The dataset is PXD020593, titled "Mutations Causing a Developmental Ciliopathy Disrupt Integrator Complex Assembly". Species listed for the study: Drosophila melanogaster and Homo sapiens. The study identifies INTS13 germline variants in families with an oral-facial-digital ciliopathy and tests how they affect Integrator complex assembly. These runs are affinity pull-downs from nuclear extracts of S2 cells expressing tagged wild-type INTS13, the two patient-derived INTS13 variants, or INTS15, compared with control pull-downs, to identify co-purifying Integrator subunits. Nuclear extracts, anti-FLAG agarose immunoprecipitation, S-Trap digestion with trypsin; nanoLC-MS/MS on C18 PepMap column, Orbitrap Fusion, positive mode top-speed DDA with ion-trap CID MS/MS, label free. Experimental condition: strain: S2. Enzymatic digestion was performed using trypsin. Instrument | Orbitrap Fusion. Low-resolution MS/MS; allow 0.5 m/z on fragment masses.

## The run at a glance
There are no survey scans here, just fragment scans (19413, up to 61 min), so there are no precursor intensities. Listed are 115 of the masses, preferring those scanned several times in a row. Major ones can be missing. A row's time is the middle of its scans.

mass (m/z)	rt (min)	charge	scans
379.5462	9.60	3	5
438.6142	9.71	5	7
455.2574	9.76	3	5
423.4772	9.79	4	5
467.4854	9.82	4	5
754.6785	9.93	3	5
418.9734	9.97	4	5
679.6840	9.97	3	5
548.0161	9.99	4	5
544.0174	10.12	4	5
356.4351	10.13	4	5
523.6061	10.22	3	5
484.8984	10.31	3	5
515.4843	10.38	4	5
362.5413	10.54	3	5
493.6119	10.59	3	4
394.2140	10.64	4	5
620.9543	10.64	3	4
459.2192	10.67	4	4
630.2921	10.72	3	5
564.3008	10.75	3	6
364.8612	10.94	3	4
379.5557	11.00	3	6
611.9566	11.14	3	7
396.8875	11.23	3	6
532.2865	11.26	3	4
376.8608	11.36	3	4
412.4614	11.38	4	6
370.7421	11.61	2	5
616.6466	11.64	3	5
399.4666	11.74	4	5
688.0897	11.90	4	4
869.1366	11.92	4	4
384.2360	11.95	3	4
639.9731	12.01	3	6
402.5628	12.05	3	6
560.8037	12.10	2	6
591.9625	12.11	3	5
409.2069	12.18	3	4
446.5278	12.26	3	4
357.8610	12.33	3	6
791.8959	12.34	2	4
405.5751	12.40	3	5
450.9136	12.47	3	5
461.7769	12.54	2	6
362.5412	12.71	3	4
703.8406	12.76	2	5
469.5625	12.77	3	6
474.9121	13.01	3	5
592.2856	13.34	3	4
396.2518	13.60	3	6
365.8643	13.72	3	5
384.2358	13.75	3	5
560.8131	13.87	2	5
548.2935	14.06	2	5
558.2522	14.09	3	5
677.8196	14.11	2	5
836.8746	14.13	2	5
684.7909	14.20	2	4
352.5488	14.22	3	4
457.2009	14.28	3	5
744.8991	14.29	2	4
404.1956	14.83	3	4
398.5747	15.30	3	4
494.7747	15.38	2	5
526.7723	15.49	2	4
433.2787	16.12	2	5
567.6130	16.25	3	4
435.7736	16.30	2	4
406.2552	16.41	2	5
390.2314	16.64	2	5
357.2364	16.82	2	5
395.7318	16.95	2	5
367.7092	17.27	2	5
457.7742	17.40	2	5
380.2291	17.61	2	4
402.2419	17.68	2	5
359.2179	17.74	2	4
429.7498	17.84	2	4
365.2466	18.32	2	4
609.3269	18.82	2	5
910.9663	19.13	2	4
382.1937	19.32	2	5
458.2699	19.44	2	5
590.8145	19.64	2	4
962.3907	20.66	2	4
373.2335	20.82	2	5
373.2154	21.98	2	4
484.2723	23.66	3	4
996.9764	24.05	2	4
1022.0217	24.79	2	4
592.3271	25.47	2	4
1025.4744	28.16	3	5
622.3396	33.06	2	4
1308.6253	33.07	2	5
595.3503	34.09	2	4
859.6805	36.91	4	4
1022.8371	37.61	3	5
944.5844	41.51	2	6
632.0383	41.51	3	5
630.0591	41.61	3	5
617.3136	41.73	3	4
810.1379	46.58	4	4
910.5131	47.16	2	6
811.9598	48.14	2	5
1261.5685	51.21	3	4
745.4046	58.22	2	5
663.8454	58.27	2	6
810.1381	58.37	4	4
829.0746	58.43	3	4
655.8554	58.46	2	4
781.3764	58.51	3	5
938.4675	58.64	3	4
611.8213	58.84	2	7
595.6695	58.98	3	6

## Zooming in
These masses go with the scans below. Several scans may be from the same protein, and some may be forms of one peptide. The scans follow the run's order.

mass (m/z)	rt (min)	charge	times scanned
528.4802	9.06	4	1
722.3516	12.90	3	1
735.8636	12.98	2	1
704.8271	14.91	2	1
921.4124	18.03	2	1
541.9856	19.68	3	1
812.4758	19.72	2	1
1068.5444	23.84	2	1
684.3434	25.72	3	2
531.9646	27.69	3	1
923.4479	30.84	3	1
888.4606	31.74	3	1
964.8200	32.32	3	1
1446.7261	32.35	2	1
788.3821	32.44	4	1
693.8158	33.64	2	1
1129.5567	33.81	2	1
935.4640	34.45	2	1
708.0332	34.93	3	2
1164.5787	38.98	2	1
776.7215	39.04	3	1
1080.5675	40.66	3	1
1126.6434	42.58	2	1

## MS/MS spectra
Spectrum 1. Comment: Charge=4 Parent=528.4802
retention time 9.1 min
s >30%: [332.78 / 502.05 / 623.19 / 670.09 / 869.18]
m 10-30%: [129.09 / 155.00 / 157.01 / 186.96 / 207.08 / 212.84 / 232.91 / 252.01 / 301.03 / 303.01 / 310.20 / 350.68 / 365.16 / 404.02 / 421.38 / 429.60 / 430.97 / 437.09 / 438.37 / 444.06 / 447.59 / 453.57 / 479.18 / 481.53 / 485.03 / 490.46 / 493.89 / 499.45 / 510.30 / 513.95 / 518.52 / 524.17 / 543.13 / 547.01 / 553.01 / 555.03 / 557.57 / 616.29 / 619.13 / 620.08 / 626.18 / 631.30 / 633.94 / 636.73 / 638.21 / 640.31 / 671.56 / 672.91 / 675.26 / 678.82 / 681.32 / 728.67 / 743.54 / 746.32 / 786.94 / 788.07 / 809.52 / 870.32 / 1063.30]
Annotation: no ion series assigned
Best hit: unknown

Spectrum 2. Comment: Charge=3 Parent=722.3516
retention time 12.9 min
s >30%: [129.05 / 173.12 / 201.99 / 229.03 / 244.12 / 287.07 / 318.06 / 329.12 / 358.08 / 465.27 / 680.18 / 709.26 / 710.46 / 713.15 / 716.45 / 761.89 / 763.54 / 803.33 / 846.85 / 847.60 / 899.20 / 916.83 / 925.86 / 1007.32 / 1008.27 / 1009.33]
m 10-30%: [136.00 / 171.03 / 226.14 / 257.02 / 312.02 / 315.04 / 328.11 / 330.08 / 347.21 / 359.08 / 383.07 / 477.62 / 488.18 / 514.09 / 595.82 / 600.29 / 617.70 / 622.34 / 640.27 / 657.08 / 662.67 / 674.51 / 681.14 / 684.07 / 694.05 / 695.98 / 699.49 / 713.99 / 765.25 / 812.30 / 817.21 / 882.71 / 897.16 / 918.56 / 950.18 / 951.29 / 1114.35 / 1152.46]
Annotation: 925.86: y19++; 201.99: b3; 244.12: y2; 846.85: y17++; 716.45: p-H2O+++; 129.05: y1-H2O; 803.33: y16++; 817.21: y8; 1152.46: y11; 226.14: y2-H2O; 488.18: y4 or y14+++; 315.04: b4; 695.98: y13++
Best hit: SGGLGTSGSAHTPTHGNASPFPK
How sure: almost certain
Protein: Activated Cdc42 kinase-like (Ack-like, Q9I7F7)

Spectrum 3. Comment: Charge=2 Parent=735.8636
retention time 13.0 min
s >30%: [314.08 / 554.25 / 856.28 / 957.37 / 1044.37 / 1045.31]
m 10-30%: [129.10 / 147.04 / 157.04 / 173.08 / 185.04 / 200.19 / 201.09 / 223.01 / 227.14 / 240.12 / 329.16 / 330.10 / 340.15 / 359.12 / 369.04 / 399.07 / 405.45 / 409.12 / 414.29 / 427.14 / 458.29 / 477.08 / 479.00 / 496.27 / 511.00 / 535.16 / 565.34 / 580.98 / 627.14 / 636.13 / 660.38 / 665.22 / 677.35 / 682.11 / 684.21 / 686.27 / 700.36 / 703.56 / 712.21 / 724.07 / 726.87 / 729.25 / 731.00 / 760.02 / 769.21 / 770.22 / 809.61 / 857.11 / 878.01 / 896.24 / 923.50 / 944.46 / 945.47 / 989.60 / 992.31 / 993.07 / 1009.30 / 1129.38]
Annotation: 1044.37: y10; 314.08: b3; 554.25: y5; 856.28: y8; 957.37: y9; 1045.31: y10 isotope; 726.87: p-H2O++; 329.16: y3; 427.14: b4; 399.07: a4; 665.22: y6-NH3; 857.11: y8 isotope; 769.21: y7; 157.04: a2 or y1-H2O; 185.04: b2; 684.21: b7-H2O; 409.12: b4-H2O
Best hit: SPEISTSSQPQPGR
How sure: almost certain
Protein: Activated Cdc42 kinase-like (Ack-like, Q9I7F7)

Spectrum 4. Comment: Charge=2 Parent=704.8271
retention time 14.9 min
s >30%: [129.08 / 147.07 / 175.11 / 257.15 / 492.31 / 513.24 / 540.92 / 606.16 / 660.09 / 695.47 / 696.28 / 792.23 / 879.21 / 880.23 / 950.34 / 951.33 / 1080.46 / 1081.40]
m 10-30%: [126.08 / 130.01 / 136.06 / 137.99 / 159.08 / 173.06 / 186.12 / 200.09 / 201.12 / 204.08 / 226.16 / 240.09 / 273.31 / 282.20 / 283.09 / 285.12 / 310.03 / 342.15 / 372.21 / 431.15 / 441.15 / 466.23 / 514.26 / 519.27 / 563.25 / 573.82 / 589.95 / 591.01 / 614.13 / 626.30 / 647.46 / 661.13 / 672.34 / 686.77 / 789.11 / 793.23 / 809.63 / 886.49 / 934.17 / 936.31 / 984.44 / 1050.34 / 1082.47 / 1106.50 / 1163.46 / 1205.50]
Annotation: 950.34: y8; 879.21: y7; 695.47: p-H2O++; 175.11: y1; 792.23: y6; 951.33: y8 isotope; 606.16: y5; 880.23: y7 isotope; 1106.50: y10; 285.12: b4-H2O; 431.15: a6; 342.15: b5-H2O; 519.27: y4; 441.15: b6-H2O; 793.23: y6 isotope; 1163.46: y11
Best hit: TGSGGVASWSETNR
How sure: almost certain
Protein: Splicing factor 3A subunit 2 (Sf3a2, Q9VU15)

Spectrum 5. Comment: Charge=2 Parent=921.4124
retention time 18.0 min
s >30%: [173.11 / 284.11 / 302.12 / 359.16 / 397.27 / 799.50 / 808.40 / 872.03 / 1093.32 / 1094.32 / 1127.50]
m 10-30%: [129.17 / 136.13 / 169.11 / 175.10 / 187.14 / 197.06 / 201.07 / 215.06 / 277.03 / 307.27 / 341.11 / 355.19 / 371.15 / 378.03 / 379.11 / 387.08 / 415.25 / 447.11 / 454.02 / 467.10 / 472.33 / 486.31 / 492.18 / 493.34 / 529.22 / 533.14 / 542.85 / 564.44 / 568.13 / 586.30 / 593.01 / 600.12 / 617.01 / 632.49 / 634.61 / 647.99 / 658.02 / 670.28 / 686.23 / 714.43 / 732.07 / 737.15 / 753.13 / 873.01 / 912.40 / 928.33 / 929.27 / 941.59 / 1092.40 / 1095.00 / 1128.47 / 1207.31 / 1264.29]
Annotation: 1093.32: y9; 284.11: b3-H2O; 302.12: b3; 397.27: b4-H2O; 1094.32: y9 isotope; 173.11: a2; 201.07: b2; 1264.29: y11; 714.43: y12++; 378.03: y3; 136.13: imm Y; 753.13: y6; 912.40: p-H2O++; 1207.31: y10; 307.27: y2; 415.25: b4; 492.18: y4; 593.01: y5; 387.08: a4
Best hit: SITIYGNPENC(cam)TNAC(cam)K
How sure: almost certain
Protein: IGF-II mRNA-binding protein, isoform K (Imp, Q0KHU2)

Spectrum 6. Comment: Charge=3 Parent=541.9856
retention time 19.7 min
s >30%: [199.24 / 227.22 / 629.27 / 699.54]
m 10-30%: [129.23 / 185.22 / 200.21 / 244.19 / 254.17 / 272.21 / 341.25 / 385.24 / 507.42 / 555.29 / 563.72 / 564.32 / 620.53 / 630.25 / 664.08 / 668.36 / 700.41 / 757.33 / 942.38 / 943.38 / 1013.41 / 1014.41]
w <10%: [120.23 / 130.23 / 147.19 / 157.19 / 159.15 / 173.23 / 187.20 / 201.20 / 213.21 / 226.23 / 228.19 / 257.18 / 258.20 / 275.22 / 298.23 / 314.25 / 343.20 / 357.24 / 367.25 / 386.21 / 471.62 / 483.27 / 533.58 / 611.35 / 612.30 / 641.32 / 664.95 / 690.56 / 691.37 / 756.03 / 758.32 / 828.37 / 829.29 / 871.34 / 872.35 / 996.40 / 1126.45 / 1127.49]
Annotation: 199.24: a2; 699.54: y13++; 629.27: y5; 227.22: b2; 664.08: y12++; 1013.41: y9; 630.25: y5 isotope; 620.53: y11++; 942.38: y8; 1014.41: y9 isotope; 507.42: y9++; 563.72: y10++; 757.33: y6; 385.24: b4; 943.38: y8 isotope; 828.37: y7; 756.03: y14++; 690.56: y13-H2O++; 147.19: y1; 367.25: b4-H2O; 275.22: y2; 1126.45: y10; 996.40: y9-NH3; 298.23: b3; 758.32: y6 isotope; 257.18: y2-H2O; 829.29: y7 isotope; 471.62: y8++; 1127.49: y10 isotope
Best hit: LIASLLANAKPQEQK
How sure: almost certain
Protein: Polyadenylate-binding protein (pAbp, P21187)

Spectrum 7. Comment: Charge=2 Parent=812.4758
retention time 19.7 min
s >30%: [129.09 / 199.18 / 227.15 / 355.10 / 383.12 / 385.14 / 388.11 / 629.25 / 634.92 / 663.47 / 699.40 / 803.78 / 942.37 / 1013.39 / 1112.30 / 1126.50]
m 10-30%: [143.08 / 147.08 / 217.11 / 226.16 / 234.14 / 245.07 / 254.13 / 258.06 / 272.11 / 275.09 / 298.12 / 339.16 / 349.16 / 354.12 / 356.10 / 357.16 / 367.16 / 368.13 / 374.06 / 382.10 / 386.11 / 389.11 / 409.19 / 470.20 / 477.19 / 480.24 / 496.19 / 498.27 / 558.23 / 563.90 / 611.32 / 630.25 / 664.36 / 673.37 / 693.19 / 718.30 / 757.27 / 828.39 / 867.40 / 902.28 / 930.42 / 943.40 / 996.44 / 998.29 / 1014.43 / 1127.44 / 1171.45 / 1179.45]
Same neutral mass as scan 6, in a different charge state and at about the same time. The peaks in common include scan 6's y5, y6, y7, y8, y9, y10, y10++ and y13++.
Annotation: 629.25: y5; 803.78: p-H2O++; 1013.39: y9; 199.18: a2; 227.15: b2; 699.40: y13++; 385.14: b4; 1126.50: y10; 129.09: y1-H2O; 942.37: y8; 367.16: b4-H2O; 498.27: b5; 1014.43: y9 isotope; 480.24: b5-H2O; 630.25: y5 isotope; 147.08: y1; 828.39: y7; 757.27: y6; 611.32: b6; 275.09: y2; 1127.44: y10 isotope; 867.40: b9; 470.20: a5; 943.40: y8 isotope; 298.12: b3; 563.90: y10++; 996.44: y9-NH3; 258.06: y2-NH3
Best hit: LIASLLANAKPQEQK
How sure: almost certain
Protein: Polyadenylate-binding protein (pAbp, P21187)

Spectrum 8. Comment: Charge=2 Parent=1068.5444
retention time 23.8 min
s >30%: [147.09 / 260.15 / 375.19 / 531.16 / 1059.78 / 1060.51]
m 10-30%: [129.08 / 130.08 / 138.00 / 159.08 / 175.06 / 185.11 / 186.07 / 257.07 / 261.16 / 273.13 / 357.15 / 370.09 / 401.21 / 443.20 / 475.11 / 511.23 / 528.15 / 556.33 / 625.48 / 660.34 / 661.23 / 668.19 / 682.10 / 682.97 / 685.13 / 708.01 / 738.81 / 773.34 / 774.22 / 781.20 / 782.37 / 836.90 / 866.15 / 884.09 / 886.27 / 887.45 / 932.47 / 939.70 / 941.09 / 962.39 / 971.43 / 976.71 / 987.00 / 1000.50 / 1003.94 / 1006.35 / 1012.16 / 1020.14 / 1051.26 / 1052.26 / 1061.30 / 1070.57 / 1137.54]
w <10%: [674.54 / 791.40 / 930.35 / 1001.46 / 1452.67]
Annotation: 260.15: y2; 1060.51: p-NH3++; 531.16: y5; 375.19: y3; 1059.78: p-H2O++; 147.09: y1; 660.34: y6; 129.08: y1-H2O; 773.34: y7; 185.11: b2; 941.09: y16++; 370.09: b4; 884.09: y15++; 1137.54: y10; 738.81: b13++; 357.15: y3-H2O; 159.08: imm W; 976.71: y17++; 528.15: a5; 661.23: y6 isotope; 774.22: y7 isotope; 1012.16: y18++; 971.43: a9; 1000.50: y9; 556.33: b5; 1452.67: y13
Best hit: IAANWQNSNHNLLEGVDIK
How sure: almost certain
Protein: Regulatory protein zeste (apt-RB, D3DMD0)

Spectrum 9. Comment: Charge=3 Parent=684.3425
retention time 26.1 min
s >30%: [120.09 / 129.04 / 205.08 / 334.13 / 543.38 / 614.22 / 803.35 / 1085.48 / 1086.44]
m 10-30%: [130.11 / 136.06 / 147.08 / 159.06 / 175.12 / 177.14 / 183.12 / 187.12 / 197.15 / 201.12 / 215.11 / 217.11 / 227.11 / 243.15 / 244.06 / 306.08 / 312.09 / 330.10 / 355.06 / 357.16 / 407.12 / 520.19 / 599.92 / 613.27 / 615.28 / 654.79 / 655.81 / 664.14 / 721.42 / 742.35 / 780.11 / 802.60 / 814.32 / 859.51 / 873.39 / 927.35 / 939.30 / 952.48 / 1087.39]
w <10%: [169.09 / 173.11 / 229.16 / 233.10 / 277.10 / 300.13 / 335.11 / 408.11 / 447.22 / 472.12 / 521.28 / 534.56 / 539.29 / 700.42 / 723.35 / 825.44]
Annotation: 120.09: imm F; 1085.48: y9; 1086.44: y9 isotope; 334.13: b3; 614.22: y5; 129.04: y1-H2O; 205.08: b2; 543.38: y9++; 803.35: y13++; 136.06: imm Y; 721.42: y12++; 859.51: y14++; 147.08: y1; 873.39: y7; 615.28: y5 isotope; 243.15: y2-NH3; 599.92: y10++; 742.35: y6; 177.14: a2; 952.48: y16++; 306.08: a3; 664.14: y11++; 447.22: b4
Best hit: FGEIYDQLPDMKPEQLK
How sure: almost certain
Protein: Activated Cdc42 kinase-like (Ack-like, Q9I7F7)

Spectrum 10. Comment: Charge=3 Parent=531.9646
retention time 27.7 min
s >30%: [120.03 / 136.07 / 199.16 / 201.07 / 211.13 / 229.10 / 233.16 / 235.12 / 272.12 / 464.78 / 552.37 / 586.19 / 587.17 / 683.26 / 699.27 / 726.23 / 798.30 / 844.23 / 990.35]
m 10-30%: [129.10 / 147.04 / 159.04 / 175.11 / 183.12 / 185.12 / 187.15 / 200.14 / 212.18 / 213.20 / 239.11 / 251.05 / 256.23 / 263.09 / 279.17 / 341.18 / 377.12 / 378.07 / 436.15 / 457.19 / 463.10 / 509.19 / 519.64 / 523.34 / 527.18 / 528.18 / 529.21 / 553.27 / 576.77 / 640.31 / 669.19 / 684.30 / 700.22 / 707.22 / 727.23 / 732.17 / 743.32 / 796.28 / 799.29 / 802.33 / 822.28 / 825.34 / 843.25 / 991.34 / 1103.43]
Annotation: 586.19: y5; 699.27: y6; 272.12: y2; 552.37: b5; 201.07: y3++; 683.26: b6; 199.16: a2; 798.30: y7; 587.17: y5 isotope; 700.22: y6 isotope; 529.21: y4; 175.11: y1; 341.18: b3; 796.28: b7; 799.29: y7 isotope; 553.27: b5 isotope
Best hit: LINPNMLVLGQEPR
How sure: almost certain
Protein: 26S proteasome non-ATPase regulatory subunit 14 (Rpn11, Q9V3H2)

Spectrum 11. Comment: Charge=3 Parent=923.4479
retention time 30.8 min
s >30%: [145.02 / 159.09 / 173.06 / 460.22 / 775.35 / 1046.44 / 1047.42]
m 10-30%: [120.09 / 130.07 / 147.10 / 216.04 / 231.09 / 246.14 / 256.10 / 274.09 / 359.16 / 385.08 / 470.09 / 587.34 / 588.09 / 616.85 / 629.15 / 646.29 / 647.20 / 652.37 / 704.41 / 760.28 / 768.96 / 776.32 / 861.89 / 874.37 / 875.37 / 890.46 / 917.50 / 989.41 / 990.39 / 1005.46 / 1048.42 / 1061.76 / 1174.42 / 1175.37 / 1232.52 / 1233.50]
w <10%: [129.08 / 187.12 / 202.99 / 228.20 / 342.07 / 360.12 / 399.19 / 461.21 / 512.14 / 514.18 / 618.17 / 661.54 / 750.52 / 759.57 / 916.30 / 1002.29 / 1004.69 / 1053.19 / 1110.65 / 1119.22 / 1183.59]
Annotation: 1046.44: y10; 159.09: imm W; 145.02: a2; 173.06: b2; 1047.42: y10 isotope; 775.35: y7; 460.22: y4; 874.37: y8; 646.29: y6; 861.89: b14++; 120.09: imm F; 1174.42: b10; 1061.76: y18++ or b18++; 246.14: y2; 1232.52: y11; 989.41: y9; 147.10: y1; 1233.50: y11 isotope; 359.16: y3; 274.09: b3; 776.32: y7 isotope; 616.85: y11++; 890.46: b15++; 990.39: y9 isotope; 875.37: y8 isotope; 385.08: b4-H2O; 629.15: b6-H2O; 917.50: p-H2O+++; 768.96: b13++; 1175.37: b10 isotope; 760.28: b7; 256.10: b3-H2O; 916.30: b8; 1183.59: y20++; 461.21: y4 isotope; 1119.22: y19++
Best hit: TATEEDIREEFSQWGDVESVTIVK
How sure: almost certain
Protein: RE70333p (cg1316, Q9VZE4)

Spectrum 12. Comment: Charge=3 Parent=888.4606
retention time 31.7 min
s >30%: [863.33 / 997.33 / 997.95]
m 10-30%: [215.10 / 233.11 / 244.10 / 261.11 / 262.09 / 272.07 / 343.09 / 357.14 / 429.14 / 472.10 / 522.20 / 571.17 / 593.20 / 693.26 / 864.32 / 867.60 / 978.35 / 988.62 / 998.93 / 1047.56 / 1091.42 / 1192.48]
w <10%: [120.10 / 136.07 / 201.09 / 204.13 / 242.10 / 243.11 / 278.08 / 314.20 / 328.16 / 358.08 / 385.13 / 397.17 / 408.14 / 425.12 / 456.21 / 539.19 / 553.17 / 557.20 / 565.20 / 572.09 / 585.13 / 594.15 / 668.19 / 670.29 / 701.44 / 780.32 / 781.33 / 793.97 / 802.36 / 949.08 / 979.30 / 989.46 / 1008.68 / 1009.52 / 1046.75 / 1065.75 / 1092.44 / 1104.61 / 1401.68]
Annotation: 997.95: y17++; 571.17: b5; 867.60: y15++; 215.10: b2; 988.62: b17++ or y17-H2O++; 328.16: b3; 949.08: y16++; 456.21: b4; 793.97: y14++; 701.44: y12++; 120.10: imm F; 1104.61: y19++; 670.29: b6; 1401.68: y12; 204.13: y2; 802.36: y7; 572.09: b5 isotope; 553.17: b5-H2O; 136.07: imm Y
Best hit: VDIQDVPYFNAPIFLENKEQVGK
How sure: almost certain
Protein: H/ACA ribonucleoprotein complex subunit 1 (Gar1, Q7KVQ0)

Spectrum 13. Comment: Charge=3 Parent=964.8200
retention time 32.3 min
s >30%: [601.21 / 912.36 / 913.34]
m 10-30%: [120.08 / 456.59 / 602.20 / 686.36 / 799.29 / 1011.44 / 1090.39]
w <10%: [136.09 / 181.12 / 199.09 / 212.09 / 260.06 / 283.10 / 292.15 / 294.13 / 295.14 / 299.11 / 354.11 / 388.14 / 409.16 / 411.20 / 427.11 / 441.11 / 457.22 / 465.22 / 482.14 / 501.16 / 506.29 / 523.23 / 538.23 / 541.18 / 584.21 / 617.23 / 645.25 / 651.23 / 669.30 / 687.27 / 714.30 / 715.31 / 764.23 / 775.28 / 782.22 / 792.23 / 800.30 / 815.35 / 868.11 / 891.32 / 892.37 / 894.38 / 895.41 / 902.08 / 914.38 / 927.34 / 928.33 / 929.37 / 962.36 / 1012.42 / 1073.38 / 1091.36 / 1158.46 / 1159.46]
Annotation: 912.36: y8; 913.34: y8 isotope; 601.21: y5; 456.59: y8++; 120.08: imm F; 1011.44: y9; 799.29: b7; 1090.39: b9; 686.36: b6; 602.20: y5 isotope; 1158.46: y10; 714.30: y6; 962.36: b8; 1012.42: y9 isotope; 1091.36: b9 isotope; 1159.46: y10 isotope; 388.14: b3; 501.16: b4; 815.35: y7; 260.06: b2; 800.30: b7 isotope; 902.08: y17++; 584.21: y5-NH3; 894.38: y8-H2O; 669.30: b6-NH3; 715.31: y6 isotope; 1073.38: b9-NH3; 136.09: imm Y; 541.18: b5-NH3
Best hit: MQQLGQIYQPNAASGFFVPTLPSNQR
How sure: almost certain
Protein: Polyadenylate-binding protein (pAbp, P21187)

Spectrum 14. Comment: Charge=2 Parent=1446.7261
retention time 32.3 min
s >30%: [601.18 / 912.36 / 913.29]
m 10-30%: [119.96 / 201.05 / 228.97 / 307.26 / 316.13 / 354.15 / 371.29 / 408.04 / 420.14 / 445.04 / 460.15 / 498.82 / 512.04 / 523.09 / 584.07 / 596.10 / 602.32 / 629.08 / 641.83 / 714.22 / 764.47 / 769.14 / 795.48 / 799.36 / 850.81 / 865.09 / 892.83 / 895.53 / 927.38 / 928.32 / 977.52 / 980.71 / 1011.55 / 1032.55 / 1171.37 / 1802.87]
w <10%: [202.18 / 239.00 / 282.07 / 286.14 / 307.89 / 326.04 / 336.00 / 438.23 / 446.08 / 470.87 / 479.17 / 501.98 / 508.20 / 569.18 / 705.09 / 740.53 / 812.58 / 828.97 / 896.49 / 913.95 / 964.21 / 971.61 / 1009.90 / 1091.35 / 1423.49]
The same neutral mass as scan 13, at another charge and at about the same time. Recurring here: that scan's b7, y5, y6, y8 and y9.
Annotation: 601.18: y5; 912.36: y8; 913.29: y8 isotope; 799.36: b7; 714.22: y6; 1011.55: y9; 602.32: y5 isotope; 1802.87: y17; 119.96: imm F; 286.14: y2-NH3
Best hit: MQQLGQIYQPNAASGFFVPTLPSNQR
How sure: about even
Protein: Polyadenylate-binding protein (pAbp, P21187), if the peptide is right

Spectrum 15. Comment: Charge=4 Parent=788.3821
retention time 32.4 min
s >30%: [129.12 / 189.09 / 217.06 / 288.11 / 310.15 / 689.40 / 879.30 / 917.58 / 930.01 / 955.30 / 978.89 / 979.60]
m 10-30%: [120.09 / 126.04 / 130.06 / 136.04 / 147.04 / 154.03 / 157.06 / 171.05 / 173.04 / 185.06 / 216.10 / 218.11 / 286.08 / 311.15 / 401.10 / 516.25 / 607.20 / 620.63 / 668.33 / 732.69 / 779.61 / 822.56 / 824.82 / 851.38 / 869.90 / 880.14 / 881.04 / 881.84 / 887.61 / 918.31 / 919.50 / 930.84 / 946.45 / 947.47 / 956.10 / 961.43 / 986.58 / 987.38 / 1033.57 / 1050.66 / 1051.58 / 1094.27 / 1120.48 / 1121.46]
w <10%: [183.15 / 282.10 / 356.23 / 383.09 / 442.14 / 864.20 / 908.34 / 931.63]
Annotation: 930.01: y15++; 217.06: b2; 978.89: y25+++; 917.58: y23+++; 189.09: a2; 310.15: y2; 288.11: b3; 879.30: y22+++; 129.12: y1-H2O; 955.30: y24+++; 824.82: y13++; 986.58: y16++; 1094.27: y18++; 120.09: imm F; 136.04: imm Y; 822.56: y20+++; 946.45: b9-H2O; 147.04: y1; 668.33: b7-H2O or y10++; 881.84: y14++; 1051.58: b10; 1050.66: y17++; 620.63: y15+++; 401.10: b4; 516.25: b5; 383.09: b4-H2O; 908.34: b17++
Best hit: SEALDGIDYSKIPLALEEGFEYREDYK
How sure: almost certain
Protein: Regulatory protein zeste (apt-RB, D3DMD0)

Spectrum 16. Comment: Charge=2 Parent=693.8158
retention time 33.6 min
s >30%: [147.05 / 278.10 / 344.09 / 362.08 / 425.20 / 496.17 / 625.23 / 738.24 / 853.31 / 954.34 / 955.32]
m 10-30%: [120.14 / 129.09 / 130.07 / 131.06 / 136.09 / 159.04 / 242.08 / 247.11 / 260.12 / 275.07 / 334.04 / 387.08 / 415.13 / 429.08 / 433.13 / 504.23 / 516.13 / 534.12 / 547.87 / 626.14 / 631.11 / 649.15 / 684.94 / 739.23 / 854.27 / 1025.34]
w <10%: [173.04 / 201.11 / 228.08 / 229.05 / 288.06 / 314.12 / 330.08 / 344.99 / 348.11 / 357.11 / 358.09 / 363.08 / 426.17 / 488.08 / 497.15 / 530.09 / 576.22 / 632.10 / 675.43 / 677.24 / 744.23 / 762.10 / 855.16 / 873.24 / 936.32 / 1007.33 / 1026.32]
Annotation: 954.34: y8; 853.31: y7; 362.08: b3; 344.09: b3-H2O; 625.23: y5; 496.17: y4; 278.10: y2; 738.24: y6; 955.32: y8 isotope; 425.20: y3; 147.05: y1; 415.13: b4-H2O; 854.27: y7 isotope; 534.12: b5; 247.11: a2; 631.11: b6-H2O; 547.87: y10-H2O++; 516.13: b5-H2O; 433.13: b4; 275.07: b2; 130.07: y1-NH3; 129.09: y1-H2O; 1025.34: y9; 684.94: p-H2O++; 739.23: y6 isotope; 649.15: b6; 260.12: y2-H2O; 136.09: imm Y; 120.14: imm F; 334.04: a3; 626.14: y5 isotope; 363.08: b3 isotope; 497.15: y4 isotope; 1026.32: y9 isotope; 873.24: b8-H2O; 426.17: y3 isotope; 1007.33: y9-H2O; 936.32: y8-H2O; 744.23: b7-H2O
Best hit: (pyro)-QYSATDLEAFMK
How sure: almost certain
Protein: Regulatory protein zeste (apt-RB, D3DMD0)

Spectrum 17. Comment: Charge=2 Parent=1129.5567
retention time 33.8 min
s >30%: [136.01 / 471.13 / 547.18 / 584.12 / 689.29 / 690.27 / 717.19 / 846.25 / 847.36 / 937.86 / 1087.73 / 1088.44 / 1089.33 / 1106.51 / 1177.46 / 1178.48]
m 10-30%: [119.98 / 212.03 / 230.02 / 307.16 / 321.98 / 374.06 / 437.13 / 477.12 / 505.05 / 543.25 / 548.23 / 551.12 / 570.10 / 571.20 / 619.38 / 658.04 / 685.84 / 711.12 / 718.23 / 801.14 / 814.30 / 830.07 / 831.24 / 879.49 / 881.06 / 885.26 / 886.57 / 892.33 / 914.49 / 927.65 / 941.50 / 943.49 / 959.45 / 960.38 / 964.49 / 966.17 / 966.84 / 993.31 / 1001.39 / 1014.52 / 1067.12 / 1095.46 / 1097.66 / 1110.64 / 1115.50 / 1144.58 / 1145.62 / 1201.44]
Annotation: 547.18: y5; 689.29: y13++; 1106.51: y10; 136.01: imm Y; 846.25: y8; 717.19: y7; 1177.46: y11; 548.23: y5 isotope; 119.98: imm F; 959.45: y9; 321.98: b3
Best hit: TGYFNPSNTVAFLEGLPSSTR
How sure: highly likely
Protein: Activated Cdc42 kinase-like (Ack-like, Q9I7F7)

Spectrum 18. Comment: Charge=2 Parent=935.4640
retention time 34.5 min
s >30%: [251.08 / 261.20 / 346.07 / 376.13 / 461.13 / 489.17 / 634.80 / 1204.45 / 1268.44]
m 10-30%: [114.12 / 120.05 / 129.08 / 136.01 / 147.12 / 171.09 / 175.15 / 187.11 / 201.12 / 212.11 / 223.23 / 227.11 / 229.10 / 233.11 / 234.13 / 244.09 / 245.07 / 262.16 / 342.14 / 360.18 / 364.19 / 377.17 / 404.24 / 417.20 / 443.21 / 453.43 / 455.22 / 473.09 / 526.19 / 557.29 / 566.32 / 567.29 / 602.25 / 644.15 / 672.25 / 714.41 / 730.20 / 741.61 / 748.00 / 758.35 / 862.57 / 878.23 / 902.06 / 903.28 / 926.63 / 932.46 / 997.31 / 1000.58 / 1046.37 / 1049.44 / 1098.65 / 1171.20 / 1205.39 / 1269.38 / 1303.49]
Annotation: 376.13: b3; 489.17: b4; 461.13: a4; 1268.44: y10; 634.80: y10++; 261.20: b2; 602.25: b5; 233.11: a2; 120.05: imm F; 136.01: imm Y; 926.63: p-H2O++; 175.15: y1; 748.00: y12++; 417.20: y3-H2O; 377.17: b3 isotope; 1269.38: y10 isotope
Best hit: LFDIIPGLDYC(cam)QIM(ox)R
How sure: highly likely
Protein: RE70333p (cg1316, Q9VZE4)

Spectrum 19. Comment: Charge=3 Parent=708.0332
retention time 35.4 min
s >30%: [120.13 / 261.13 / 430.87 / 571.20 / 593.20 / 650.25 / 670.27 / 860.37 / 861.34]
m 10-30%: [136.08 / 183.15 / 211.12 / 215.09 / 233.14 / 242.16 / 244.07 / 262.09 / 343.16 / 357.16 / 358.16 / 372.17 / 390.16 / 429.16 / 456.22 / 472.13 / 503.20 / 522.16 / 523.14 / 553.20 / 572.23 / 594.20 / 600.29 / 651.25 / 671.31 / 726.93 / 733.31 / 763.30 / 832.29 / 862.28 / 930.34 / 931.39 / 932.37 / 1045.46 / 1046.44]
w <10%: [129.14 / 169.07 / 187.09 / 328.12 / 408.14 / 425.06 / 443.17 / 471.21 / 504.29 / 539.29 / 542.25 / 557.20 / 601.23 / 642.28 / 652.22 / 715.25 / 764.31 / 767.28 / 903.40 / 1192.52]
Compared with scan 12, this peptide measures about 541.28 Da lighter. Shared peaks include that scan's b2, b3, b4, b5 and b6. Shifted by that mass, divided by the ion's charge: that scan's y7 to 261.13 (y2 here), y12 to 860.37 (y7 here), y12++ to 430.87 (y7++ here), y17++ to 726.93 (y12++ here).
Annotation: 860.37: y7; 120.13: imm F; 861.34: y7 isotope; 261.13: y2; 430.87: y7++; 650.25: y5; 670.27: b6; 571.20: b5; 931.39: y8 or b16++; 136.08: imm Y; 503.20: y4; 651.25: y5 isotope; 390.16: y3; 244.07: y2-NH3; 1045.46: y9; 930.34: b8; 763.30: y6; 726.93: y12++; 671.31: b6 isotope; 215.09: b2; 1046.44: y9 isotope; 572.23: b5 isotope; 456.22: b4; 553.20: b5-H2O; 504.29: y4 isotope; 328.12: b3; 764.31: y6 isotope; 767.28: b7; 1192.52: y10; 187.09: a2; 642.28: a6; 539.29: b9++
Best hit: VDIQDVPYFNAPIFLENK
How sure: almost certain
Protein: H/ACA ribonucleoprotein complex subunit 1 (Gar1, Q7KVQ0)

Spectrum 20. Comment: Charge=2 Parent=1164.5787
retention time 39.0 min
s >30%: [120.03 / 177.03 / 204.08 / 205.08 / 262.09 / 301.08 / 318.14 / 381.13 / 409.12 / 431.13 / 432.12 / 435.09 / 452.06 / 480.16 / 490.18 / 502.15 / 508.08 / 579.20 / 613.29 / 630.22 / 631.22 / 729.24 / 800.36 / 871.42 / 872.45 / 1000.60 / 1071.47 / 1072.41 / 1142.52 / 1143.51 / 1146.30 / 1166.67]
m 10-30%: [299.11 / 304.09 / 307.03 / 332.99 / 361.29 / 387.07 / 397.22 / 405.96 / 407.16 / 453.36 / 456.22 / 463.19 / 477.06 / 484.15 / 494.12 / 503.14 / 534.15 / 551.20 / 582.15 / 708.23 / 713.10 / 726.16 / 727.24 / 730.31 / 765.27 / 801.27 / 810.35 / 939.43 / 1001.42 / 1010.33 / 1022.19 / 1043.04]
Annotation: 318.14: y3; 480.16: a5; 381.13: a4; 800.36: y8; 729.24: y7; 1000.60: y10; 409.12: b4; 1142.52: y12; 871.42: y9; 1071.47: y11; 502.15: y5; 262.09: b3; 630.22: y6; 579.20: b6; 120.03: imm F; 205.08: b2; 431.13: y4; 508.08: b5; 204.08: y2; 177.03: a2; 490.18: b5-H2O; 872.45: y9 isotope; 1072.41: y11 isotope; 801.27: y8 isotope; 730.31: y7 isotope; 551.20: a6; 484.15: y5-H2O; 1001.42: y10 isotope; 726.16: b7; 708.23: b7-H2O
Best hit: GFGFVAFETTEAAEAAVQALNGK
How sure: almost certain
Protein: Polyadenylate-binding protein (pAbp, P21187)

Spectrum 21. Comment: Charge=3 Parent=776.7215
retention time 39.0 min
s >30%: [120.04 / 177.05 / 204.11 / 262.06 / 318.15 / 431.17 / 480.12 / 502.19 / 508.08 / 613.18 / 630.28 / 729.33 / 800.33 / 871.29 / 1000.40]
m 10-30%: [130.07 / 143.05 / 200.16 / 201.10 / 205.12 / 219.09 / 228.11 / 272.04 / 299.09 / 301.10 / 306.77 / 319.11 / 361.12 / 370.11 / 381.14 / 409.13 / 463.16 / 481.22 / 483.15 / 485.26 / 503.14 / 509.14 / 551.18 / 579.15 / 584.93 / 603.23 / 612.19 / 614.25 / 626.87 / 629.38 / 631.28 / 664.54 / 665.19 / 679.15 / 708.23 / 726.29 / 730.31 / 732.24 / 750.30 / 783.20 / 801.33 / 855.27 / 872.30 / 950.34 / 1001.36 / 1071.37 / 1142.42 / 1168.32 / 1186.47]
Same neutral mass as scan 20, at another charge and at about the same time. The peaks in common include that scan's y5, y6, y7, y8, y9, y10, y11 and y12.
Annotation: 729.33: y7; 800.33: y8; 502.19: y5; 630.28: y6; 318.15: y3; 871.29: y9; 431.17: y4; 120.04: imm F; 1000.40: y10; 204.11: y2; 508.08: b5; 262.06: b3; 177.05: a2; 579.15: b6; 730.31: y7 isotope; 409.13: b4; 381.14: a4; 726.29: b7; 801.33: y8 isotope; 301.10: y3-NH3; 855.27: b8; 1071.37: y11; 629.38: b12++; 872.30: y9 isotope; 551.18: a6; 503.14: y5 isotope; 1142.42: y12; 631.28: y6 isotope; 509.14: b5 isotope; 1001.36: y10 isotope; 1186.47: b11; 708.23: b7-H2O; 584.93: b11-H2O++; 665.19: b13++
Best hit: GFGFVAFETTEAAEAAVQALNGK
How sure: almost certain
Protein: Polyadenylate-binding protein (pAbp, P21187)

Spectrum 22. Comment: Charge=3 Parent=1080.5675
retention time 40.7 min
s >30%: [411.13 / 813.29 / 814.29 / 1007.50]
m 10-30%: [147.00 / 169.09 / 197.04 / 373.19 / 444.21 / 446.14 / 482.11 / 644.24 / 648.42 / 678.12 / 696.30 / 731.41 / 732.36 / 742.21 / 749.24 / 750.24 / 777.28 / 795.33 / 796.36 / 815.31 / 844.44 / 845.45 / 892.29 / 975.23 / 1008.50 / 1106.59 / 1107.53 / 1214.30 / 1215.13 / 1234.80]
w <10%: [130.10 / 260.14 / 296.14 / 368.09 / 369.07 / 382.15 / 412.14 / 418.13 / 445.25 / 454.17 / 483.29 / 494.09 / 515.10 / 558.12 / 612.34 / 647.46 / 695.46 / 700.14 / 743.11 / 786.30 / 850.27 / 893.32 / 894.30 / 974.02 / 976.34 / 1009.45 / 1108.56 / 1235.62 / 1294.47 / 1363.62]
Annotation: 813.29: b9; 814.29: b9 isotope; 1007.50: y9; 731.41: y7; 1008.50: y9 isotope; 742.21: b8; 373.19: y3; 446.14: b5; 1106.59: y10; 444.21: y4; 844.44: y8; 1107.53: y10 isotope; 892.29: b10-H2O; 644.24: y6; 147.00: y1; 732.36: y7 isotope; 795.33: b9-H2O or b17++; 696.30: b15++; 1214.30: y23++; 845.45: y8 isotope; 612.34: b13++; 260.14: y2; 743.11: b8 isotope; 786.30: b17-H2O++; 515.10: a6; 1294.47: b14; 974.02: y18++; 418.13: a5
Best hit: LGGAM(ox)PQAAPPTDAPVVDTAEQVYISSLALLK
How sure: almost certain
Protein: 26S proteasome non-ATPase regulatory subunit 14 (Rpn11, Q9V3H2)

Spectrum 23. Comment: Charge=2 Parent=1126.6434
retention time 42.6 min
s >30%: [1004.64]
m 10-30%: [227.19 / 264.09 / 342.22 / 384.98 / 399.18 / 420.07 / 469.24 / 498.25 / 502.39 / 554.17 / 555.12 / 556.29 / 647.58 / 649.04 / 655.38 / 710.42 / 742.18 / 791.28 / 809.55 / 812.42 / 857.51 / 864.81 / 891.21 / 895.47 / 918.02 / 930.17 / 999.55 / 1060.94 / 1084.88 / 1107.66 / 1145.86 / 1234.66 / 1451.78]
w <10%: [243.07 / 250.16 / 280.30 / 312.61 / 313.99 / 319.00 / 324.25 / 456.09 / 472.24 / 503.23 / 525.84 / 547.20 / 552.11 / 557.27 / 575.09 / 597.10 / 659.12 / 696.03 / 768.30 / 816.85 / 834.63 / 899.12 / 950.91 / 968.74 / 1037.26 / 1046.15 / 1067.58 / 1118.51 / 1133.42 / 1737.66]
Annotation: 1004.64: y20++; 809.55: y7; 498.25: b5 or y4; 710.42: y6; 1107.66: y10; 1451.78: y14; 647.58: y12++; 399.18: b4; 555.12: b6; 342.22: b3; 227.19: b2-H2O; 1118.51: p-NH3++; 324.25: b3-H2O
Best hit: MLPGVGVFGTGEIANVLVPLLR
How sure: almost certain
Protein: BcDNA.GH03377 (Dmel\CG17712, Q9Y153)

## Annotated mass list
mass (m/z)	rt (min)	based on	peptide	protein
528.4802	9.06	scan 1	unknown	-
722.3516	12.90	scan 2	SGGLGTSGSAHTPTHGNASPFPK	Ack-like
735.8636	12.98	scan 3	SPEISTSSQPQPGR	Ack-like
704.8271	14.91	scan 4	TGSGGVASWSETNR	Sf3a2
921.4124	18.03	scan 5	SITIYGNPENC(cam)TNAC(cam)K	Imp
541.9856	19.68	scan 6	LIASLLANAKPQEQK	pAbp
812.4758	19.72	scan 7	LIASLLANAKPQEQK	pAbp
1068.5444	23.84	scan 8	IAANWQNSNHNLLEGVDIK	apt-RB
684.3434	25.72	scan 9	FGEIYDQLPDMKPEQLK	Ack-like
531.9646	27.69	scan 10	LINPNMLVLGQEPR	Rpn11
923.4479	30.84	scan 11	TATEEDIREEFSQWGDVESVTIVK	RE70333p (Q9VZE4)
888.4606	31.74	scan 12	VDIQDVPYFNAPIFLENKEQVGK	Gar1
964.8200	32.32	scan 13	MQQLGQIYQPNAASGFFVPTLPSNQR	pAbp
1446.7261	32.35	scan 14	MQQLGQIYQPNAASGFFVPTLPSNQR (uncertain)	pAbp, if the peptide is right
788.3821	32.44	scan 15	SEALDGIDYSKIPLALEEGFEYREDYK	apt-RB
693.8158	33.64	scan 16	(pyro)-QYSATDLEAFMK	apt-RB
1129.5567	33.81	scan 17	TGYFNPSNTVAFLEGLPSSTR	Ack-like
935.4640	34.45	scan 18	LFDIIPGLDYC(cam)QIM(ox)R	RE70333p (Q9VZE4)
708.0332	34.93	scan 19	VDIQDVPYFNAPIFLENK	Gar1
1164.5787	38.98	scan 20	GFGFVAFETTEAAEAAVQALNGK	pAbp
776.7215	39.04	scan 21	GFGFVAFETTEAAEAAVQALNGK	pAbp
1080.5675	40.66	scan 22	LGGAM(ox)PQAAPPTDAPVVDTAEQVYISSLALLK	Rpn11
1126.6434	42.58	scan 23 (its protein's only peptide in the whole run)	MLPGVGVFGTGEIANVLVPLLR	BcDNA.GH03377 (Q9Y153) (rests on one peptide)

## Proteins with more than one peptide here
- Scans 2, 3, 9 and 17: 4 peptides of Activated Cdc42 kinase-like (Ack-like, Q9I7F7). These scans cover residues 389-405, 447-467, 799-821 and 1001-1014 of its 1337 residues.
- Scans 6, 7, 13, 20 and 21: 3 peptides of Polyadenylate-binding protein (pAbp, P21187). These scans cover residues 224-246, 385-410 and 555-569 of its 634 residues. Scan 14 may belong here too.
- Scans 8, 15 and 16: 3 peptides of Regulatory protein zeste (apt-RB, D3DMD0). These scans cover residues 45-75 and 210-236 of its 523 residues.
- Scans 10 and 22: 2 peptides of 26S proteasome non-ATPase regulatory subunit 14 (Rpn11, Q9V3H2). These scans cover residues 7-38 and 160-173 of its 308 residues.
- Scans 11 and 18: 2 peptides of RE70333p (cg1316, Q9VZE4). These scans cover residues 132-155 and 285-299 of its 470 residues.
- Scans 12 and 19: 2 peptides of H/ACA ribonucleoprotein complex subunit 1 (Gar1, Q7KVQ0). These scans cover residues 87-109 of its 237 residues.